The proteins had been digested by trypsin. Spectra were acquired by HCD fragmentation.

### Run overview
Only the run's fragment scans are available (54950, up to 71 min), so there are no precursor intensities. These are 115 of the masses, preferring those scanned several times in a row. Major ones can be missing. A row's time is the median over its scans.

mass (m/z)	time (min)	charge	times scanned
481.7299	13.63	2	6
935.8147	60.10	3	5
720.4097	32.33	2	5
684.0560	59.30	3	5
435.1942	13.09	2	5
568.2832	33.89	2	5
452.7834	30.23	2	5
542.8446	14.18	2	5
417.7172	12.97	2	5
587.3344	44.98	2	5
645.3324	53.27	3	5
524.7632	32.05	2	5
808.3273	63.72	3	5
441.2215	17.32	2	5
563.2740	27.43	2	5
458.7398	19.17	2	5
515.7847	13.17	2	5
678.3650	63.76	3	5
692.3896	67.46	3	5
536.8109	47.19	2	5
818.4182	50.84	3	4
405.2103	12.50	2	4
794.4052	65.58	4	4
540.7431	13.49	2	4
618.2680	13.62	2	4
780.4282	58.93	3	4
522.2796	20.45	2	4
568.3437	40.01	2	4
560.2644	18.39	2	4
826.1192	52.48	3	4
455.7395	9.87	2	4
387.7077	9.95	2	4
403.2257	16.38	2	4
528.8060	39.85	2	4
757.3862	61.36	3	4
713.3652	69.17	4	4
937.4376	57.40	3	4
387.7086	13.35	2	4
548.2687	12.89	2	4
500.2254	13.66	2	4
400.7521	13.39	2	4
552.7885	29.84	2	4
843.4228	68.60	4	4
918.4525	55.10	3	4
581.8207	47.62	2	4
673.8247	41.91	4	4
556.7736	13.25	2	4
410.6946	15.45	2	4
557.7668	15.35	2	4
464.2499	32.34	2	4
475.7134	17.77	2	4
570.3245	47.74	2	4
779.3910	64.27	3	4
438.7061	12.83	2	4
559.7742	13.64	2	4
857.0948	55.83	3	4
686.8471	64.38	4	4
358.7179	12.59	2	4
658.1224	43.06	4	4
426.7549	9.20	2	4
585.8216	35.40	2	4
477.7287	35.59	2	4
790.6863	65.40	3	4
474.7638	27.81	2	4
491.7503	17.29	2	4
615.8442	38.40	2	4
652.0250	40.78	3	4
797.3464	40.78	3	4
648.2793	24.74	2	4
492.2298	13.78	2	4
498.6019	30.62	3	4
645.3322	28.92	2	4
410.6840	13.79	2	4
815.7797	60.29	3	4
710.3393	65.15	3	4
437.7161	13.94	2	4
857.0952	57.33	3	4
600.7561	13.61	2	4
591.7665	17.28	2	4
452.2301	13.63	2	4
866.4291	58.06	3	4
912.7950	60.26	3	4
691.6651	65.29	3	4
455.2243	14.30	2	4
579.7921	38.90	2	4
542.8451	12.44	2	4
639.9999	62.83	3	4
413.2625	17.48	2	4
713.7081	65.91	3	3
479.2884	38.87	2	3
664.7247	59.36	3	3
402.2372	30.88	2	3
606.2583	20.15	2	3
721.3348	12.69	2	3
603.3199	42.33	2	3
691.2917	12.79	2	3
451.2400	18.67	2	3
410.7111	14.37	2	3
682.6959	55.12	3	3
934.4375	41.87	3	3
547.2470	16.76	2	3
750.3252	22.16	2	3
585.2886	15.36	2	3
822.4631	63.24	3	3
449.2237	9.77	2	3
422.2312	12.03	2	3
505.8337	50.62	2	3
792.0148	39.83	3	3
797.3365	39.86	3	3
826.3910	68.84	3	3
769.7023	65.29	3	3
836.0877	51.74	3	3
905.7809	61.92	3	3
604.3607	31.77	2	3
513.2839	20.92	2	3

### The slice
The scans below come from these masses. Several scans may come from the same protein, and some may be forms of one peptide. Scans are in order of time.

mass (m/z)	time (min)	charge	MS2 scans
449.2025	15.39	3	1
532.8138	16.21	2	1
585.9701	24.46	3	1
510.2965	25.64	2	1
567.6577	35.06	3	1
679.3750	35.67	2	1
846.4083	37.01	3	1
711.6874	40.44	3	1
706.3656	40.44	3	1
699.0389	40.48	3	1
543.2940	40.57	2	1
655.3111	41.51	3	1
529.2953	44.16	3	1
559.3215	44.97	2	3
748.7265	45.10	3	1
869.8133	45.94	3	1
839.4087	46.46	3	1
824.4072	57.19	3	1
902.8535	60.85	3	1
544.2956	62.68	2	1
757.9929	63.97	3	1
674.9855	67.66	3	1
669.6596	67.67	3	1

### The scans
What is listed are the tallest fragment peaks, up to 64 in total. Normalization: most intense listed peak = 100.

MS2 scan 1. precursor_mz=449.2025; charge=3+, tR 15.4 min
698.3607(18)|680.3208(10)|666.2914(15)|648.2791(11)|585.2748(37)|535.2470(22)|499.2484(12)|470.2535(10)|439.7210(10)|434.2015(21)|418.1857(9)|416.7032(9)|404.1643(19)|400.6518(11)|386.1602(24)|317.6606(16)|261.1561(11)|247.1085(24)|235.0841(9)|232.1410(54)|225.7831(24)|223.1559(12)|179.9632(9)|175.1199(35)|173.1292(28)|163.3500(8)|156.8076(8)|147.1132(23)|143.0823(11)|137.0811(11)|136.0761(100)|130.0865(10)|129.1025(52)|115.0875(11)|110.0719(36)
Candidates, best first:
1. EHHIYMTSDGR - confident
Identified fragments:
110.0719 → imm H
136.0761 → imm Y
137.0811 → imm Y isotope
175.1199 → y1
232.1410 → y2
386.1602 → b3-H2O
404.1643 → b3
434.2015 → y4
499.2484 → b4-H2O
535.2470 → y5
648.2791 → y6-H2O
666.2914 → y6
680.3208 → b5

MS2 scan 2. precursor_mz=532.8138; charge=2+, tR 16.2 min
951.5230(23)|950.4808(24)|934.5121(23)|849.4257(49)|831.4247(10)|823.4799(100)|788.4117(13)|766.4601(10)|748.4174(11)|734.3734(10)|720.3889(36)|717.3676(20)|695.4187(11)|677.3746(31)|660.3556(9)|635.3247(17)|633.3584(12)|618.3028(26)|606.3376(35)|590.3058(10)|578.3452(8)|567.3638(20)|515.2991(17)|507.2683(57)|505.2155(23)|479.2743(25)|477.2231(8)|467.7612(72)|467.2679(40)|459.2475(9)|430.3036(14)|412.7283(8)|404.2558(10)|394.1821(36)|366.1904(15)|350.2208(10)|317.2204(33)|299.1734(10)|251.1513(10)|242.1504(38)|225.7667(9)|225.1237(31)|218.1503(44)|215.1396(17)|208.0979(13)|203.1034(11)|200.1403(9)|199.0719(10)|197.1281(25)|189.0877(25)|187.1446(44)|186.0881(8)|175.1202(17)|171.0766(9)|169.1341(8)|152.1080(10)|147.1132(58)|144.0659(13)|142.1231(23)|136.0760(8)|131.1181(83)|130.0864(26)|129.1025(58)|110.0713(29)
Candidates, best first:
1. IQGAQHIVAK - confident
Identified fragments:
110.0713 → imm H
129.1025 → y1-H2O
130.0864 → y1-NH3
147.1132 → y1
200.1403 → y2-H2O
218.1503 → y2
225.1237 → b2-NH3
242.1504 → b2
299.1734 → b3
317.2204 → y3
350.2208 → internal HIV
394.1821 → internal GAQH
430.3036 → y4
467.7612 → y9-NH3^2
567.3638 → y5
618.3028 → b6-NH3
635.3247 → b6
695.4187 → y6
748.4174 → b7
766.4601 → y7
823.4799 → y8
934.5121 → y9-NH3

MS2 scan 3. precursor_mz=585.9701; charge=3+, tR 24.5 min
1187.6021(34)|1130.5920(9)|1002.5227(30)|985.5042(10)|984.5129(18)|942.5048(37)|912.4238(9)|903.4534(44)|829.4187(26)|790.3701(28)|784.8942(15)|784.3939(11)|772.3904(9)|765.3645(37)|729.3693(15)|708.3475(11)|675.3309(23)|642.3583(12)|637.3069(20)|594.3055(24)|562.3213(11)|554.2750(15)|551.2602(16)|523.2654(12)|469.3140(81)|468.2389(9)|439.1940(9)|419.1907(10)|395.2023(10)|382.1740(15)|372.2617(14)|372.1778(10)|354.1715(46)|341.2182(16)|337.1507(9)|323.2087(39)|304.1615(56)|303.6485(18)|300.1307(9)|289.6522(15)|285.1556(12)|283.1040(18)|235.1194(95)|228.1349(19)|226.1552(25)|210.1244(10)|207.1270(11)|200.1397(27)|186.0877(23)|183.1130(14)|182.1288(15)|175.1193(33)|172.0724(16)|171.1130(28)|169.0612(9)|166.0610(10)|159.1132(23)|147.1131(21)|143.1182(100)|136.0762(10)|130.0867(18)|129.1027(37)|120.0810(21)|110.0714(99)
Candidates, best first:
1. AVQGNVGQVLDQKDER - confident
Identified fragments:
143.1182 → a2
171.1130 → b2
175.1193 → y1
285.1556 → internal VQG
300.1307 → internal QGN
304.1615 → y2
341.2182 → internal QVL
419.1907 → y3
594.3055 → y10^2
729.3693 → y13^2
784.3939 → y14-H2O^2
784.8942 → y14-NH3^2
790.3701 → y6
903.4534 → y7
984.5129 → y8-H2O
985.5042 → y8-NH3
1002.5227 → y8
1187.6021 → y10

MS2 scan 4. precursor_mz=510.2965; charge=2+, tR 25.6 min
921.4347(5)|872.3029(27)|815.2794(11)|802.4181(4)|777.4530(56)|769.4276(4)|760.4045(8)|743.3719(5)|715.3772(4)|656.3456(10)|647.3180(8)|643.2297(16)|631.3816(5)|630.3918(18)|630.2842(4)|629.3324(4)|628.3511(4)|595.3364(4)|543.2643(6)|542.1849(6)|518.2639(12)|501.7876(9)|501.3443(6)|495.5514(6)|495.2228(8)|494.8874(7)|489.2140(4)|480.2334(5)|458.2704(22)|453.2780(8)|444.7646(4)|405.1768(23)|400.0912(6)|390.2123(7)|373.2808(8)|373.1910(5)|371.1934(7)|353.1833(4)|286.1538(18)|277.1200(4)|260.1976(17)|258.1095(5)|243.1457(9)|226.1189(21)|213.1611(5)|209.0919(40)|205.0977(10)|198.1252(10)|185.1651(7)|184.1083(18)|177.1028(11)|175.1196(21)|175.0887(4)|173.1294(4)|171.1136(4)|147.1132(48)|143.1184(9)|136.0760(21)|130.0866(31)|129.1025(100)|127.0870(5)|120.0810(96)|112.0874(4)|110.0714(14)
Candidates, best first:
1. NKFEQLLK - confident
Identified fragments:
120.0810 → imm F
129.1025 → y1-H2O
130.0866 → y1-NH3
147.1132 → y1
226.1189 → b2-NH3
243.1457 → b2
258.1095 → internal EQ
260.1976 → y2
277.1200 → internal FE
353.1833 → internal EQL-H2O
371.1934 → internal EQL
373.1910 → b3-NH3
373.2808 → y3
390.2123 → b3
405.1768 → internal FEQ
444.7646 → y7-NH3^2
453.2780 → y7^2
501.3443 → y4
501.7876 → parent-NH3^2
518.2639 → internal FEQL
630.2842 → b5-NH3
630.3918 → y5
647.3180 → b5
743.3719 → b6-NH3
760.4045 → b6
777.4530 → y6

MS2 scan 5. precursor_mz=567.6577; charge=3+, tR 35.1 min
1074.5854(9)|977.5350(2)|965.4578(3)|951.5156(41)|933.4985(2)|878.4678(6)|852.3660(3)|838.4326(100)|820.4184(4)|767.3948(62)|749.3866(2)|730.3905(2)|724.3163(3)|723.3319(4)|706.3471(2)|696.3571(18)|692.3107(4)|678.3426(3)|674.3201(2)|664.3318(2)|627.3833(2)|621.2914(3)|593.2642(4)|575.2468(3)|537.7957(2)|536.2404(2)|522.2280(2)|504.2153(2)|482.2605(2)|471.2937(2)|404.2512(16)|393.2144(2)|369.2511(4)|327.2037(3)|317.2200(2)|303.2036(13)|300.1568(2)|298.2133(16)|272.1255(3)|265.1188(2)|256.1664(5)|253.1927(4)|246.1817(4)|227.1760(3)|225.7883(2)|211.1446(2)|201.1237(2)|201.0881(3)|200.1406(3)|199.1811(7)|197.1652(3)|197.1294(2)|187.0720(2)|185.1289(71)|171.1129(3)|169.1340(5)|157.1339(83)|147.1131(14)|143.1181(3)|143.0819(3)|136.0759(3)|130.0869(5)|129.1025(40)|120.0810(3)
Candidates, best first:
1. KIDAAKPVGEVFEAVK - probable
Identified fragments:
120.0810 → imm F
129.1025 → y1-H2O
130.0869 → y1-NH3
147.1131 → y1
246.1817 → y2
317.2200 → y3
482.2605 → b5-NH3
537.7957 → y10^2
627.3833 → b6
730.3905 → y14^2
878.4678 → y8
977.5350 → y9
1074.5854 → y10
Another precursor seems to contribute: ALIAAEYTGVK (2+, m/z 568.32): b2 185.1289, b3 298.2133, y3 303.2036, b4 369.2511, y4 404.2512, y6 696.3571, y7 767.3948, y8 838.4326, y9 951.5156

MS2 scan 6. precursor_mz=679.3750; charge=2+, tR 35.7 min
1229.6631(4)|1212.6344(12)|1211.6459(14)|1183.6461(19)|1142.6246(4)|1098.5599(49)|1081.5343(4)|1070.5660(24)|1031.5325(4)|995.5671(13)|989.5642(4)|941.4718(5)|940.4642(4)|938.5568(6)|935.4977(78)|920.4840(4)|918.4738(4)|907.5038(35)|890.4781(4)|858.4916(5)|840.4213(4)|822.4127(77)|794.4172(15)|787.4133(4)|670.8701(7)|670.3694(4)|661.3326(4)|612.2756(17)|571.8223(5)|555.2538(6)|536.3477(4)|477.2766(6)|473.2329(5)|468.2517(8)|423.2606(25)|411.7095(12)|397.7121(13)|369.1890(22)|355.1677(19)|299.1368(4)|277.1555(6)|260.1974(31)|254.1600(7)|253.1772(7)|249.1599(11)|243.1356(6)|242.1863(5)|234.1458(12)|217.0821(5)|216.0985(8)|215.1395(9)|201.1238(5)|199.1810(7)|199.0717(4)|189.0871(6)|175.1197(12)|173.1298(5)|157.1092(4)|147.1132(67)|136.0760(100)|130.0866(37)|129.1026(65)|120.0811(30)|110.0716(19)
Candidates, best first:
1. RPDGEGPLIYLK - confident
Identified fragments:
129.1026 → y1-H2O
130.0866 → y1-NH3
136.0760 → imm Y
147.1132 → y1
242.1863 → y2-H2O
249.1599 → internal IY-CO
254.1600 → b2
260.1974 → y2
277.1555 → internal IY
355.1677 → b7^2
369.1890 → b3
411.7095 → b8^2
423.2606 → y3
468.2517 → b9^2
536.3477 → y4
555.2538 → b5
612.2756 → b6
670.3694 → parent-H2O^2
670.8701 → parent-NH3^2
794.4172 → a8
822.4127 → b8
907.5038 → a9
918.4738 → b9-NH3
935.4977 → b9
989.5642 → y9
1070.5660 → a10
1081.5343 → b10-NH3
1098.5599 → b10
1183.6461 → y11-H2O
1211.6459 → b11

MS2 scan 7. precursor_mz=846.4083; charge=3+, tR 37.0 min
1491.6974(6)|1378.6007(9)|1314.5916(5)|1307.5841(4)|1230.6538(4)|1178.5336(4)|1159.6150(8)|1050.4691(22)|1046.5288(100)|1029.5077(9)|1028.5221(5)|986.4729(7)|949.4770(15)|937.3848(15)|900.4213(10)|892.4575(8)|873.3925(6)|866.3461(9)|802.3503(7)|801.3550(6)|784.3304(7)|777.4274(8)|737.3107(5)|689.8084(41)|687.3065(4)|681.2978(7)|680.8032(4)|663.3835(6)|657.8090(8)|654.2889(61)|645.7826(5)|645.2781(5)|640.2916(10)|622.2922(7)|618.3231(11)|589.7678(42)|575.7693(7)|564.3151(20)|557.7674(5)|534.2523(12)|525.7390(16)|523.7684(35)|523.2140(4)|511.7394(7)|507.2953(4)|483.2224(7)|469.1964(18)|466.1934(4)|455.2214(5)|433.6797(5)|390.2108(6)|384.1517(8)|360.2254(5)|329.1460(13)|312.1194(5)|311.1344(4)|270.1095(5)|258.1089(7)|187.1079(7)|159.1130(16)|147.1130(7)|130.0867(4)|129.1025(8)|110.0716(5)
Candidates, best first:
1. SVEM[+15.9949]HHEALQEALPGDNVGFNVK - confident
Identified fragments:
110.0716 → imm H
129.1025 → y1-H2O
130.0867 → y1-NH3
147.1130 → y1
159.1130 → a2
187.1079 → b2
258.1089 → internal QE
270.1095 → internal PGD
311.1344 → internal QEA-H2O
329.1460 → internal QEA
360.2254 → y3
384.1517 → internal PGDN
433.6797 → b7^2
469.1964 → b8^2
483.2224 → internal PGDNV
507.2953 → y4
523.7684 → y10^2
525.7390 → b9^2
564.3151 → y5
589.7678 → b10^2
645.2781 → b11-H2O^2
645.7826 → b11-NH3^2
654.2889 → b11^2
663.3835 → y6
680.8032 → b12-H2O^2
681.2978 → b12-NH3^2
689.8084 → b12^2
737.3107 → b6
777.4274 → y7
802.3503 → b7-CH4SO
866.3461 → b7
873.3925 → b8-CH4SO
892.4575 → y8
937.3848 → b8
949.4770 → y9
986.4729 → b9-CH4SO
1028.5221 → y10-H2O
1029.5077 → y10-NH3
1046.5288 → y10
1050.4691 → b9
1159.6150 → y11
1178.5336 → b10
1230.6538 → y12
1378.6007 → b12
1491.6974 → b13

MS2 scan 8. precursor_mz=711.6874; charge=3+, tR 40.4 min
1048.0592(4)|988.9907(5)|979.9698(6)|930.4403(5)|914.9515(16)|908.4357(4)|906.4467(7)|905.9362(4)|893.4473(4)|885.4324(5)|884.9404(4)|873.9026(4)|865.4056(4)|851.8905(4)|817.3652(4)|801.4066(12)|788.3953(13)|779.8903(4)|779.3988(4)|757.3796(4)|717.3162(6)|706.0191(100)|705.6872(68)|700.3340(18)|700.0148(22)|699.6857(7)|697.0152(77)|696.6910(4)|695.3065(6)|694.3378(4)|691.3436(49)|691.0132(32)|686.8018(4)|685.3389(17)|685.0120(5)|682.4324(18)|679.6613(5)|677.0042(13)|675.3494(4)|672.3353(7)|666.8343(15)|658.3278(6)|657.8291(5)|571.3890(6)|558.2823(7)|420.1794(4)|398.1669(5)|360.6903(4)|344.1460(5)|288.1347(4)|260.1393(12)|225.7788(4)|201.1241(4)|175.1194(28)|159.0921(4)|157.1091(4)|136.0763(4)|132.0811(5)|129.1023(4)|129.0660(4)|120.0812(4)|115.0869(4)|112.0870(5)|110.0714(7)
Candidates, best first: not identified

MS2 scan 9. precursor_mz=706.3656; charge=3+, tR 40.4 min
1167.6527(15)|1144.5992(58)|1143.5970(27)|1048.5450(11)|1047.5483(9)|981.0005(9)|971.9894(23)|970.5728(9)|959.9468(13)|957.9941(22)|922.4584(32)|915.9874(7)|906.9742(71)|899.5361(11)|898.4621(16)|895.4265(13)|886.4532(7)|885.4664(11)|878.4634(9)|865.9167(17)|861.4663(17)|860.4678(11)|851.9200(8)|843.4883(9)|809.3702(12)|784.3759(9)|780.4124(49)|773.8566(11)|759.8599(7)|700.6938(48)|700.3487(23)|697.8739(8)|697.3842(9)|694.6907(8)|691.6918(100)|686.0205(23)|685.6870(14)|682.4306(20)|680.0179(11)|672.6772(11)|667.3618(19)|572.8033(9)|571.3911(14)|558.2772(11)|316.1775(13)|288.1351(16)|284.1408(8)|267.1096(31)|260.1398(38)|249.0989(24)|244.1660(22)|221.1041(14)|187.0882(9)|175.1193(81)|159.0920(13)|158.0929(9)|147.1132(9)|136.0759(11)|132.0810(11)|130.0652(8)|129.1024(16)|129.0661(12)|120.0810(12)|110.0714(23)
Candidates, best first: no peptide assigned

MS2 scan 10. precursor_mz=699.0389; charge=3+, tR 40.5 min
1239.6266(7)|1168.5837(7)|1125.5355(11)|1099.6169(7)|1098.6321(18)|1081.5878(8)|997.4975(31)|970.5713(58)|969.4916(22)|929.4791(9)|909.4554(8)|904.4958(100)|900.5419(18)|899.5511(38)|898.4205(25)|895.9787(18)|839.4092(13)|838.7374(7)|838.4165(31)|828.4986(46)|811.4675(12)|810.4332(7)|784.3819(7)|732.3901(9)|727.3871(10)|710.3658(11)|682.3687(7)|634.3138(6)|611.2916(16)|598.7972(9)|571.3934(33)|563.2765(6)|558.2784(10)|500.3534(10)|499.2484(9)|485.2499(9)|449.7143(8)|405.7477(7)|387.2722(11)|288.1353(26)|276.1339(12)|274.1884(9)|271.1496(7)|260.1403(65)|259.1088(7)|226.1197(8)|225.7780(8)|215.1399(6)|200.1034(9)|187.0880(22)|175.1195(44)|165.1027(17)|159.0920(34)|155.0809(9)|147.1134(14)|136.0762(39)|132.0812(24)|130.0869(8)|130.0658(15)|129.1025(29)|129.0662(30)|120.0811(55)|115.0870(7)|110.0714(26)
Candidates, best first:
1. TWGGRPENVQAAQEALLVR - confident
Identified fragments:
159.0920 → imm W
175.1195 → y1
200.1034 → internal QA
260.1403 → a2
274.1884 → y2
288.1353 → b2
387.2722 → y3
405.7477 → y7-H2O^2
449.7143 → b8^2
499.2484 → b9^2
500.3534 → y4
558.2784 → b5
563.2765 → b10^2
571.3934 → y5
598.7972 → b11^2
634.3138 → b12^2
784.3819 → b7
811.4675 → y7-NH3
828.4986 → y7
895.9787 → y17-NH3^2
898.4205 → b8
904.4958 → y17^2
969.4916 → a9
970.5713 → y9
997.4975 → b9
1098.6321 → y10
1125.5355 → b10

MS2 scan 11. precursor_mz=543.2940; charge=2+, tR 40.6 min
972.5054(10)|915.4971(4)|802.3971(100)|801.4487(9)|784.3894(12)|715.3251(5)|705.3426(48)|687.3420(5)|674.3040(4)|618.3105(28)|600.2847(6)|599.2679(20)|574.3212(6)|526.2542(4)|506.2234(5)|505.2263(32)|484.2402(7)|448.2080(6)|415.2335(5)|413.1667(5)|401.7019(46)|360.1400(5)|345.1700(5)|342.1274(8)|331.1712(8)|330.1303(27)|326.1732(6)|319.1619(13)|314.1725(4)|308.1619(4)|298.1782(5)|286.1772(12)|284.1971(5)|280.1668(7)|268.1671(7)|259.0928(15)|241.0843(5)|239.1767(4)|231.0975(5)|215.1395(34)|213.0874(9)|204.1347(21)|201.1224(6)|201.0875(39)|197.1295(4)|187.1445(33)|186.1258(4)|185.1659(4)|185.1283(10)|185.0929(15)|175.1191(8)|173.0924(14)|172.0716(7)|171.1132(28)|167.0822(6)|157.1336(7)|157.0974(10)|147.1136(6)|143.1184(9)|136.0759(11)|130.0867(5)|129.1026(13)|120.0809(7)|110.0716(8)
Candidates, best first:
1. LGLPSLGEDGK - confident
Identified fragments:
129.1026 → y1-H2O
130.0867 → y1-NH3
143.1184 → a2
147.1136 → y1
157.0974 → internal PS-CO
167.0822 → internal PS-H2O
171.1132 → b2
185.0929 → internal PS
186.1258 → y2-H2O
201.1224 → internal SL
204.1347 → y2
268.1671 → internal GLP
280.1668 → internal LPS-H2O
284.1971 → b3
298.1782 → internal LPS
319.1619 → y3
401.7019 → y8^2
448.2080 → y4
484.2402 → internal PSLGE
505.2263 → y5
599.2679 → internal PSLGED
618.3105 → y6
705.3426 → y7
784.3894 → y8-H2O
802.3971 → y8
972.5054 → y10

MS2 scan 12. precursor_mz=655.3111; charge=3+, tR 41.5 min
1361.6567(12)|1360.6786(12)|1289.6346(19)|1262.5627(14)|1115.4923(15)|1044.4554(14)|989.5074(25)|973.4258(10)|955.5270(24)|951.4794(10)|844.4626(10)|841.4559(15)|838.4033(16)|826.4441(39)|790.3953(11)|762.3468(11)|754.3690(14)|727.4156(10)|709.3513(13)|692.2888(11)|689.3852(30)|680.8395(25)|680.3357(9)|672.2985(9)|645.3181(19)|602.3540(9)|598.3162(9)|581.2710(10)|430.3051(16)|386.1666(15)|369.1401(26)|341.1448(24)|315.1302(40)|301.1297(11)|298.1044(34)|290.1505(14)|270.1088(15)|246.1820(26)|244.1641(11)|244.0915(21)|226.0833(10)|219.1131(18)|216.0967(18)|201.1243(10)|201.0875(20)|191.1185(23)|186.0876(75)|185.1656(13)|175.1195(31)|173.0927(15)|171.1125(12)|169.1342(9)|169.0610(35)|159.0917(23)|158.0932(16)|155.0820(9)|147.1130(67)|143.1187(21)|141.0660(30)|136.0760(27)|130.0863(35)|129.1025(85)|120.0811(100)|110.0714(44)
Candidates, best first:
1. ANEAAFAGGWYHSGDLAVK - confident
Identified fragments:
110.0714 → imm H
120.0811 → imm F
129.1025 → y1-H2O
130.0863 → y1-NH3
136.0760 → imm Y
143.1187 → internal AV-CO
147.1130 → y1
158.0932 → a2
159.0917 → imm W
169.0610 → b2-NH3
171.1125 → internal AV
173.0927 → internal EA-CO
186.0876 → b2
191.1185 → internal AF-CO
201.0875 → internal EA
216.0967 → internal NE-CO
219.1131 → internal AF
226.0833 → internal NE-H2O
244.0915 → internal NE
246.1820 → y2
290.1505 → internal AAF
298.1044 → b3-NH3
301.1297 → internal YH
315.1302 → b3
369.1401 → b4-NH3
386.1666 → b4
430.3051 → y4
602.3540 → y6
645.3181 → y12^2
680.8395 → y13^2
689.3852 → y7
754.3690 → y14^2
826.4441 → y8
989.5074 → y9
1289.6346 → y12
1360.6786 → y13

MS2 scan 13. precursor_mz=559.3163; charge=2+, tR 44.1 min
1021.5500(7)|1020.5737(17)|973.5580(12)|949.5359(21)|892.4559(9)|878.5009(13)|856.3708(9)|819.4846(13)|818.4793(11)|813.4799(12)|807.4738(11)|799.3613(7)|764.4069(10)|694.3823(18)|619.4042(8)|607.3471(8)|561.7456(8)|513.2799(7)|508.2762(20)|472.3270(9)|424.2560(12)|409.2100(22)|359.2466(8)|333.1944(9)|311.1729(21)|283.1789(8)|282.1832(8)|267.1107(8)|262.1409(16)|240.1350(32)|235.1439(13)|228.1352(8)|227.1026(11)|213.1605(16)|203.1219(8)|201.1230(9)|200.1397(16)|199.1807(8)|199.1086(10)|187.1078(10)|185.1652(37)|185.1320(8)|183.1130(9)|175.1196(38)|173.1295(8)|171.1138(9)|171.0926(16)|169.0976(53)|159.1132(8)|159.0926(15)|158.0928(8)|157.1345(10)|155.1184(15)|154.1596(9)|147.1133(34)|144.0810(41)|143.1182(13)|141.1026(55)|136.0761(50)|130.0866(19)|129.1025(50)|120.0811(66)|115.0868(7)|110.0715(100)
Candidates, best first:
1. PAAALSVVFDK - confident
Identified fragments:
120.0811 → imm F
129.1025 → y1-H2O
130.0866 → y1-NH3
141.1026 → a2
147.1133 → y1
169.0976 → b2
240.1350 → b3
262.1409 → y2
283.1789 → a4
311.1729 → b4
409.2100 → y3
424.2560 → b5
508.2762 → y4
607.3471 → y5
694.3823 → y6
878.5009 → y8
949.5359 → y9
1020.5737 → y10

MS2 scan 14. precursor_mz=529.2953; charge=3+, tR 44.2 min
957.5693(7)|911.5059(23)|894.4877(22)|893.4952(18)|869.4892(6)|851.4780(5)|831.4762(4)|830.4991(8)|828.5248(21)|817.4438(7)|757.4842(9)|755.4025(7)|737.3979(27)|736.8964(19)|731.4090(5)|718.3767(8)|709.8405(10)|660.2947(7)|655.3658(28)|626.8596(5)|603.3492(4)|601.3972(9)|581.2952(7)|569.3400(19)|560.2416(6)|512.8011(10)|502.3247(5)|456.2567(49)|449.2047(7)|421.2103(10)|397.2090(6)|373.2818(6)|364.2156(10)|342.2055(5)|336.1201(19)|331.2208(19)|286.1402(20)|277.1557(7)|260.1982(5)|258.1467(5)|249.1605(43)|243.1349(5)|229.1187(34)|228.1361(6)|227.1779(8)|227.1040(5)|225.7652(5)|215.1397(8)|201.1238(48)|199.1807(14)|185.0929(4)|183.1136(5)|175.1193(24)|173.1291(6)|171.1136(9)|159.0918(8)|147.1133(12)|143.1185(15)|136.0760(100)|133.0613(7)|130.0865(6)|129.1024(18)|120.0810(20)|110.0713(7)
Candidates, best first:
1. IYGDIIPSPLADRR - confident
Identified fragments:
136.0760 → imm Y
175.1193 → y1
185.0929 → internal PS
199.1807 → internal II-CO
201.1238 → internal DI-CO
227.1779 → internal II
229.1187 → internal DI
249.1605 → a2
277.1557 → b2
286.1402 → internal GDI
331.2208 → y2
336.1201 → internal YGD
342.2055 → internal DII
364.2156 → y6^2
397.2090 → internal PLAD
421.2103 → a4
449.2047 → b4
456.2567 → y8^2
512.8011 → y9^2
569.3400 → y10^2
581.2952 → internal PSPLAD
626.8596 → y11^2
655.3658 → y12^2
736.8964 → y13^2
737.3979 → y13^2 isotope
893.4952 → y8-H2O
894.4877 → y8-NH3
911.5059 → y8

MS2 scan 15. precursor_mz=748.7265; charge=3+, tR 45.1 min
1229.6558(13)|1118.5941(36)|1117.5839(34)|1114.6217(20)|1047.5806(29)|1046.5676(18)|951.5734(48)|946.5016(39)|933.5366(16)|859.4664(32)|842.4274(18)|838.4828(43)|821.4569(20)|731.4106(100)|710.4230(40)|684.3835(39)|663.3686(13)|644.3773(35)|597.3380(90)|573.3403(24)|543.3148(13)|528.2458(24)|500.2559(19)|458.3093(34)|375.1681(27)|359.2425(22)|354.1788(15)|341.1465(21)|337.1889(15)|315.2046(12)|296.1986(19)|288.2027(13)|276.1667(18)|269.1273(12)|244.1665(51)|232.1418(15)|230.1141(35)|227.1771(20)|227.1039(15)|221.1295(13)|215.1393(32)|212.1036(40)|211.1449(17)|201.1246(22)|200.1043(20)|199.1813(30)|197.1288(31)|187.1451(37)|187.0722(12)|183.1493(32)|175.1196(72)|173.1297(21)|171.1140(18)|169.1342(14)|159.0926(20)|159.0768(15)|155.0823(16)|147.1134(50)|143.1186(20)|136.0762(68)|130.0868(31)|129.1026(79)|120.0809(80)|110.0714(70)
Candidates, best first:
1. ITVTQLAAAGNSGNSQSADVALR - confident
Identified fragments:
175.1196 → y1
187.1451 → a2
197.1288 → b2-H2O
200.1043 → internal AAG
215.1393 → b2
288.2027 → y2
296.1986 → b3-H2O
359.2425 → y3
458.3093 → y4
543.3148 → b5
573.3403 → y5
644.3773 → y6
731.4106 → y7
842.4274 → y8-NH3
859.4664 → y8
946.5016 → y9

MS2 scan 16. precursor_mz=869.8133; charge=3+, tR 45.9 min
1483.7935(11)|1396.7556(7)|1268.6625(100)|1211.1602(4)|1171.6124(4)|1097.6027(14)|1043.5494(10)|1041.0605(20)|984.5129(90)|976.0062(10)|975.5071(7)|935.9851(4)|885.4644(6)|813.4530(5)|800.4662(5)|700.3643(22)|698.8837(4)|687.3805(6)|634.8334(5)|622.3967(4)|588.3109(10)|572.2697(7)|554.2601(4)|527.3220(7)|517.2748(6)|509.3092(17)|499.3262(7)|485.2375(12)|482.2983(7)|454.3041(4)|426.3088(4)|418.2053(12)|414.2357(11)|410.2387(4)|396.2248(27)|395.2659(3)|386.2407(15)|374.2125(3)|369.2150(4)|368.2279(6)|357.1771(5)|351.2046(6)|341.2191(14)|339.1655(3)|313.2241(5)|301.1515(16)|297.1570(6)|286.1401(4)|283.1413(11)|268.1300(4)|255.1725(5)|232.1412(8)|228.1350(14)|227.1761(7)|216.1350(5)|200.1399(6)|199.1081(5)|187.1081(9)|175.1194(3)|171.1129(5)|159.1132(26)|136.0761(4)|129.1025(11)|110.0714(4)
Candidates, best first:
1. SVGGILLPTSAQSKPQGGEIVAVGEGR - probable
Identified fragments:
159.1132 → a2
171.1129 → internal GI
175.1194 → y1
187.1081 → b2
199.1081 → internal PT
216.1350 → a3
227.1761 → internal IL
228.1350 → internal GGI
232.1412 → y2
268.1300 → internal PTS-H2O
283.1413 → b4-H2O
286.1401 → internal PTS
301.1515 → b4
341.2191 → internal GGIL
357.1771 → internal PTSA
386.2407 → a5
396.2248 → b5-H2O
414.2357 → b5
418.2053 → y4
485.2375 → internal PTSAQ
499.3262 → a6
509.3092 → b6-H2O
517.2748 → y5
527.3220 → b6
572.2697 → internal PTSAQS
588.3109 → y6
622.3967 → b7-H2O
634.8334 → y13^2
687.3805 → y7
698.8837 → y14^2
800.4662 → y8
885.4644 → y18^2
935.9851 → y19^2
975.5071 → y20-H2O^2
976.0062 → y20-NH3^2
984.5129 → y20^2
1041.0605 → y21^2
1043.5494 → y11
1097.6027 → y22^2
1171.6124 → y12
1211.1602 → y25^2
1268.6625 → y13
1396.7556 → y14
1483.7935 → y15

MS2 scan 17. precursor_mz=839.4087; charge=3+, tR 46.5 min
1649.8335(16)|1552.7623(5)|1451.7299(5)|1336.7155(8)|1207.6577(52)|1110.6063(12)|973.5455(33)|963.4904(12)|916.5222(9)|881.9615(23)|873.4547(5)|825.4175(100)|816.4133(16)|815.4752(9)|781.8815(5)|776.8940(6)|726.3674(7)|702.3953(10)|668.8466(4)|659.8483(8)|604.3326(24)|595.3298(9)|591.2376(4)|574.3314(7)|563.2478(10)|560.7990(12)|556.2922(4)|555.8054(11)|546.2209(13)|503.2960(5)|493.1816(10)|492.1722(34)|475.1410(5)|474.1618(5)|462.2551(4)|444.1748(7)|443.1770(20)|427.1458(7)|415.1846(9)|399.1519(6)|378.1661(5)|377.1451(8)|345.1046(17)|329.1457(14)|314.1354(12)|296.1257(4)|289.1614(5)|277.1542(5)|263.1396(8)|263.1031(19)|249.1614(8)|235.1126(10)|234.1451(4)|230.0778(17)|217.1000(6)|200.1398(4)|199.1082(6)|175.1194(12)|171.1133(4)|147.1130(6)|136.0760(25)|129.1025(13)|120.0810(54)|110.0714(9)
Candidates, best first:
1. FDNDVYLPTDEPHGTIQATLNR - confident
Identified fragments:
110.0714 → imm H
120.0810 → imm F
136.0760 → imm Y
171.1133 → internal PT-CO
175.1194 → y1
199.1082 → internal PT
230.0778 → internal DN
249.1614 → internal YL-CO
263.1031 → b2
263.1396 → internal VY
277.1542 → internal YL
289.1614 → y2
296.1257 → internal PTD-H2O
314.1354 → internal PTD
329.1457 → internal NDV
345.1046 → internal DND
377.1451 → b3
378.1661 → internal DVY
443.1770 → internal PTDE
444.1748 → internal DNDV
474.1618 → b4-H2O
475.1410 → b4-NH3
492.1722 → b4
503.2960 → y4
555.8054 → y10^2
563.2478 → a5
574.3314 → y5
591.2376 → b5
595.3298 → y11-H2O^2
604.3326 → y11^2
659.8483 → y12-H2O^2
668.8466 → y12^2
702.3953 → y6
726.3674 → y13^2
776.8940 → y14^2
815.4752 → y7
816.4133 → y15-H2O^2
825.4175 → y15^2
873.4547 → y16-NH3^2
881.9615 → y16^2
916.5222 → y8
963.4904 → y17^2
973.5455 → y9
1110.6063 → y10
1207.6577 → y11
1336.7155 → y12
1451.7299 → y13
1552.7623 → y14
1649.8335 → y15

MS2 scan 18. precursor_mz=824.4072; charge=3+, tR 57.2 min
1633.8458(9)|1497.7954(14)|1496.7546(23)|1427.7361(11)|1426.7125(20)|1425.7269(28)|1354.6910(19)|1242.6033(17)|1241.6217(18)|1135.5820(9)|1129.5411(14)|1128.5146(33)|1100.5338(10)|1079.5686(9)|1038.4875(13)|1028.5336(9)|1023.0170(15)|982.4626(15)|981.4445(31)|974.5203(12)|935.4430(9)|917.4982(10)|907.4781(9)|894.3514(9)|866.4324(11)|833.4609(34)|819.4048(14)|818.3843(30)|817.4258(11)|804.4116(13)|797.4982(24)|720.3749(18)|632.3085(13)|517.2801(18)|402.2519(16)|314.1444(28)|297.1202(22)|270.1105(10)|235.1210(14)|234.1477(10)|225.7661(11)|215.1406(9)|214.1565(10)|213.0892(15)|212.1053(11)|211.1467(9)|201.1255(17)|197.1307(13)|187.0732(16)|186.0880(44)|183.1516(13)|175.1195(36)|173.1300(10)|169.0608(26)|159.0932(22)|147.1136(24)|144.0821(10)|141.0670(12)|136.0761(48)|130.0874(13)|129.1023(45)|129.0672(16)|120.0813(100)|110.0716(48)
Candidates, best first:
1. GQQIAENPHAALLFYWDDLNR - confident
Identified fragments:
110.0716 → imm H
120.0813 → imm F
136.0761 → imm Y
159.0932 → imm W
169.0608 → b2-NH3
175.1195 → y1
186.0880 → b2
212.1053 → internal NP
235.1210 → internal PH
297.1202 → b3-NH3
314.1444 → b3
402.2519 → y3
517.2801 → y4
632.3085 → y5
817.4258 → y13^2
818.3843 → y6
981.4445 → y7
1023.0170 → y17^2
1100.5338 → b11-NH3
1128.5146 → y8
1241.6217 → y9
1354.6910 → y10
1425.7269 → y11
1496.7546 → y12
1633.8458 → y13

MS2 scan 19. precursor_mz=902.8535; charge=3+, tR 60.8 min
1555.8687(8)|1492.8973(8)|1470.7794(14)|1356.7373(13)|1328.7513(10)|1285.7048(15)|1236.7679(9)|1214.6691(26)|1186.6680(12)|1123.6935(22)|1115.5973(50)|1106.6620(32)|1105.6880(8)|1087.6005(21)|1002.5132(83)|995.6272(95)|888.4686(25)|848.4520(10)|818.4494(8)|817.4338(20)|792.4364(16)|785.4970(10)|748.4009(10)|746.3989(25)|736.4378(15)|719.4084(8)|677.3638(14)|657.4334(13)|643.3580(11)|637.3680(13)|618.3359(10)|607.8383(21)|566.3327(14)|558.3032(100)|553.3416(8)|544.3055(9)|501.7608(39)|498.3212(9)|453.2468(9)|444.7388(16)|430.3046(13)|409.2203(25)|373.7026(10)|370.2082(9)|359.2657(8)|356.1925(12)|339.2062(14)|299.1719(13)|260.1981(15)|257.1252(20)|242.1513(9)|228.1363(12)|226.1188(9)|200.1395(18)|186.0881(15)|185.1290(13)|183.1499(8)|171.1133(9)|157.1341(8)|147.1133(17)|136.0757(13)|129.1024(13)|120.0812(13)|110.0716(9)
Candidates, best first:
1. RAINYQAANIVAANIQPLQNLAVLK - confident
Identified fragments:
129.1024 → y1-H2O
136.0757 → imm Y
147.1133 → y1
157.1341 → internal AI-CO
171.1133 → internal VA
185.1290 → internal AI
186.0881 → internal AN
226.1188 → internal QP
228.1363 → b4^2
242.1513 → internal IQ
257.1252 → internal AAN
260.1981 → y2
299.1719 → internal AIN
339.2062 → internal IQP
356.1925 → internal NIQ
359.2657 → y3
370.2082 → internal AANI
373.7026 → b6^2
409.2203 → b7^2
430.3046 → y4
444.7388 → b8^2
453.2468 → internal NIQP
498.3212 → y9^2
501.7608 → b9^2
558.3032 → b10^2
566.3327 → internal PLQNL
607.8383 → b11^2
618.3359 → b5
637.3680 → internal PLQNLA
643.3580 → b12^2
657.4334 → y6
746.3989 → b6
785.4970 → y7
792.4364 → b15^2
817.4338 → b7
888.4686 → b8
995.6272 → y9
1002.5132 → b9
1087.6005 → a10
1106.6620 → y10-NH3
1115.5973 → b10
1123.6935 → y10
1186.6680 → a11
1214.6691 → b11
1236.7679 → y11
1285.7048 → b12
1328.7513 → a13
1356.7373 → b13
1470.7794 → b14
1492.8973 → y14

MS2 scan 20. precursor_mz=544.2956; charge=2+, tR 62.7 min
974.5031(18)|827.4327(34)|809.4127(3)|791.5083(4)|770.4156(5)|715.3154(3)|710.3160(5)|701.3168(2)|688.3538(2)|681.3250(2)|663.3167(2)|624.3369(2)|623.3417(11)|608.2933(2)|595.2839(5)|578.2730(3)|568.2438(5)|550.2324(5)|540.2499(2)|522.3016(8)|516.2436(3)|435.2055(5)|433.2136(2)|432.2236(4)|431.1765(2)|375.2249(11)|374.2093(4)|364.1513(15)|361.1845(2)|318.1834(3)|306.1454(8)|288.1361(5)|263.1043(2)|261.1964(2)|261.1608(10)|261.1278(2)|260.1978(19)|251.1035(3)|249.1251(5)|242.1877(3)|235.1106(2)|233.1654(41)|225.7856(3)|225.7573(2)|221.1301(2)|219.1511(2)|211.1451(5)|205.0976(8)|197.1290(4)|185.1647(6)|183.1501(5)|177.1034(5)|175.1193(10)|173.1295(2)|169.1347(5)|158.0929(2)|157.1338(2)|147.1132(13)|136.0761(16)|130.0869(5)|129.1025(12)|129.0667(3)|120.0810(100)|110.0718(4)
Candidates, best first:
1. IFGFTFDLK - confident
Identified fragments:
120.0810 → imm F
129.1025 → y1-H2O
130.0869 → y1-NH3
147.1132 → y1
177.1034 → internal FG-CO
205.0976 → internal FG
221.1301 → internal FT-CO
233.1654 → a2
235.1106 → internal FD-CO
242.1877 → y2-H2O
249.1251 → internal FT
260.1978 → y2
261.1608 → b2
263.1043 → internal FD
288.1361 → internal GFT-H2O
306.1454 → internal GFT
318.1834 → b3
364.1513 → internal TFD
375.2249 → y3
623.3417 → y5
770.4156 → y6
827.4327 → y7
974.5031 → y8

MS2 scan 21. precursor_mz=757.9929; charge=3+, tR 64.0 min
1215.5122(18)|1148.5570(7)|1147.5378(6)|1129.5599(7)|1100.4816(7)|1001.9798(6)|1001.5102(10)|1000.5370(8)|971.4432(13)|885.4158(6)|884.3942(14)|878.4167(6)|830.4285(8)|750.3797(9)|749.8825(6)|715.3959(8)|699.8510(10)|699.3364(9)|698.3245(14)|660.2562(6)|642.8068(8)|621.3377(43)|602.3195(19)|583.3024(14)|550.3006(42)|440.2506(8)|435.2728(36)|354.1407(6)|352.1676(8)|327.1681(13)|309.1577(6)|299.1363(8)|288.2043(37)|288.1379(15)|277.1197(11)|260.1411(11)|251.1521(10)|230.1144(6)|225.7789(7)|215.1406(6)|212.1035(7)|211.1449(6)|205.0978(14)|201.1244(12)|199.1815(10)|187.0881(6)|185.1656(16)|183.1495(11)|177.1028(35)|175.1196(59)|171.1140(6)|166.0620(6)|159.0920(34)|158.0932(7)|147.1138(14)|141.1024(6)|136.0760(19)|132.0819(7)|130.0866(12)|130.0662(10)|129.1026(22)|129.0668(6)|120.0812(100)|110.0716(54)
Candidates, best first:
1. TWEQDPNSVDESWDNFFR - confident
Identified fragments:
120.0812 → imm F
158.0932 → y1-NH3
159.0920 → imm W
175.1196 → y1
260.1411 → a2
288.1379 → b2
299.1363 → internal PNS
583.3024 → y4
660.2562 → b5
698.3245 → y5
884.3942 → y6
971.4432 → y7
1100.4816 → y8
1215.5122 → y9

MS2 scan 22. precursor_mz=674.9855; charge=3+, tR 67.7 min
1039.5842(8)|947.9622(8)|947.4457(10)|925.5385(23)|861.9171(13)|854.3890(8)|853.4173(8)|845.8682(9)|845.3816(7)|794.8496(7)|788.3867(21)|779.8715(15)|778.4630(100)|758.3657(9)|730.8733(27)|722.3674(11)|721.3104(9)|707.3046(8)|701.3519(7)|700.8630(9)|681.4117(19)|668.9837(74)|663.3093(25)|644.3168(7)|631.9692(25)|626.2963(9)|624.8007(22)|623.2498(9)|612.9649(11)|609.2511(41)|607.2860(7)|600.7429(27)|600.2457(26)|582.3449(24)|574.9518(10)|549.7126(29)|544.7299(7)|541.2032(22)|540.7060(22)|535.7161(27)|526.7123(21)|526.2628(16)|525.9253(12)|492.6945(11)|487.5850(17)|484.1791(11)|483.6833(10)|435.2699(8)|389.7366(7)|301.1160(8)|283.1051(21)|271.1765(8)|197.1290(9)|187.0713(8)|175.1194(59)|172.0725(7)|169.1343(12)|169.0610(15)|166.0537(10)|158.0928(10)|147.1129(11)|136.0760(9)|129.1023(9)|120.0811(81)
Candidates, best first: unassigned

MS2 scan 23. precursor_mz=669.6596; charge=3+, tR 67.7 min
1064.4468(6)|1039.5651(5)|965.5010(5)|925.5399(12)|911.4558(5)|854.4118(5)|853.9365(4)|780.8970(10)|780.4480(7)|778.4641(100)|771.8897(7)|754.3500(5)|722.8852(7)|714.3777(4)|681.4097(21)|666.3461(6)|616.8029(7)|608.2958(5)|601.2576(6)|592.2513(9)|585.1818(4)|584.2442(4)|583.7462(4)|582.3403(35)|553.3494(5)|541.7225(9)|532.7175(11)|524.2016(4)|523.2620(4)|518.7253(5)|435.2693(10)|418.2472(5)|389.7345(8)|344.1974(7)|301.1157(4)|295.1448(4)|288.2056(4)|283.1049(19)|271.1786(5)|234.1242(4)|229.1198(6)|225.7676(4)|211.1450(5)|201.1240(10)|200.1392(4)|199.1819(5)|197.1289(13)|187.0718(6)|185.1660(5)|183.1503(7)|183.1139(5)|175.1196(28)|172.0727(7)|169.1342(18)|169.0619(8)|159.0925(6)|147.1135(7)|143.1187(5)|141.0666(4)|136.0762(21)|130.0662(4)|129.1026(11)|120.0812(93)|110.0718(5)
Candidates, best first: unassigned

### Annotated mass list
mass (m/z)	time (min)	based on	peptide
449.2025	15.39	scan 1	EHHIYMTSDGR
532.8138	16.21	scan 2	IQGAQHIVAK
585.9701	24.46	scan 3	AVQGNVGQVLDQKDER
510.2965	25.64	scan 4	NKFEQLLK
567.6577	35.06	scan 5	KIDAAKPVGEVFEAVK
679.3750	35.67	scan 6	RPDGEGPLIYLK
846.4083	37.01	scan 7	SVEM[+15.9949]HHEALQEALPGDNVGFNVK
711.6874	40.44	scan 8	unassigned
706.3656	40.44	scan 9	unassigned
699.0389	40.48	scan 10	TWGGRPENVQAAQEALLVR
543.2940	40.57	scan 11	LGLPSLGEDGK
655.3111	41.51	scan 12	ANEAAFAGGWYHSGDLAVK
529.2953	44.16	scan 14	IYGDIIPSPLADRR
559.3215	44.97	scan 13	PAAALSVVFDK
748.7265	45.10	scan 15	ITVTQLAAAGNSGNSQSADVALR
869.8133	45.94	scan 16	SVGGILLPTSAQSKPQGGEIVAVGEGR
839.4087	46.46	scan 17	FDNDVYLPTDEPHGTIQATLNR
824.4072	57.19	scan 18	GQQIAENPHAALLFYWDDLNR
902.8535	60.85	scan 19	RAINYQAANIVAANIQPLQNLAVLK
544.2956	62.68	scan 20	IFGFTFDLK
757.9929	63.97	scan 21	TWEQDPNSVDESWDNFFR
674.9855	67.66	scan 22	unassigned
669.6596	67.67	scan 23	unassigned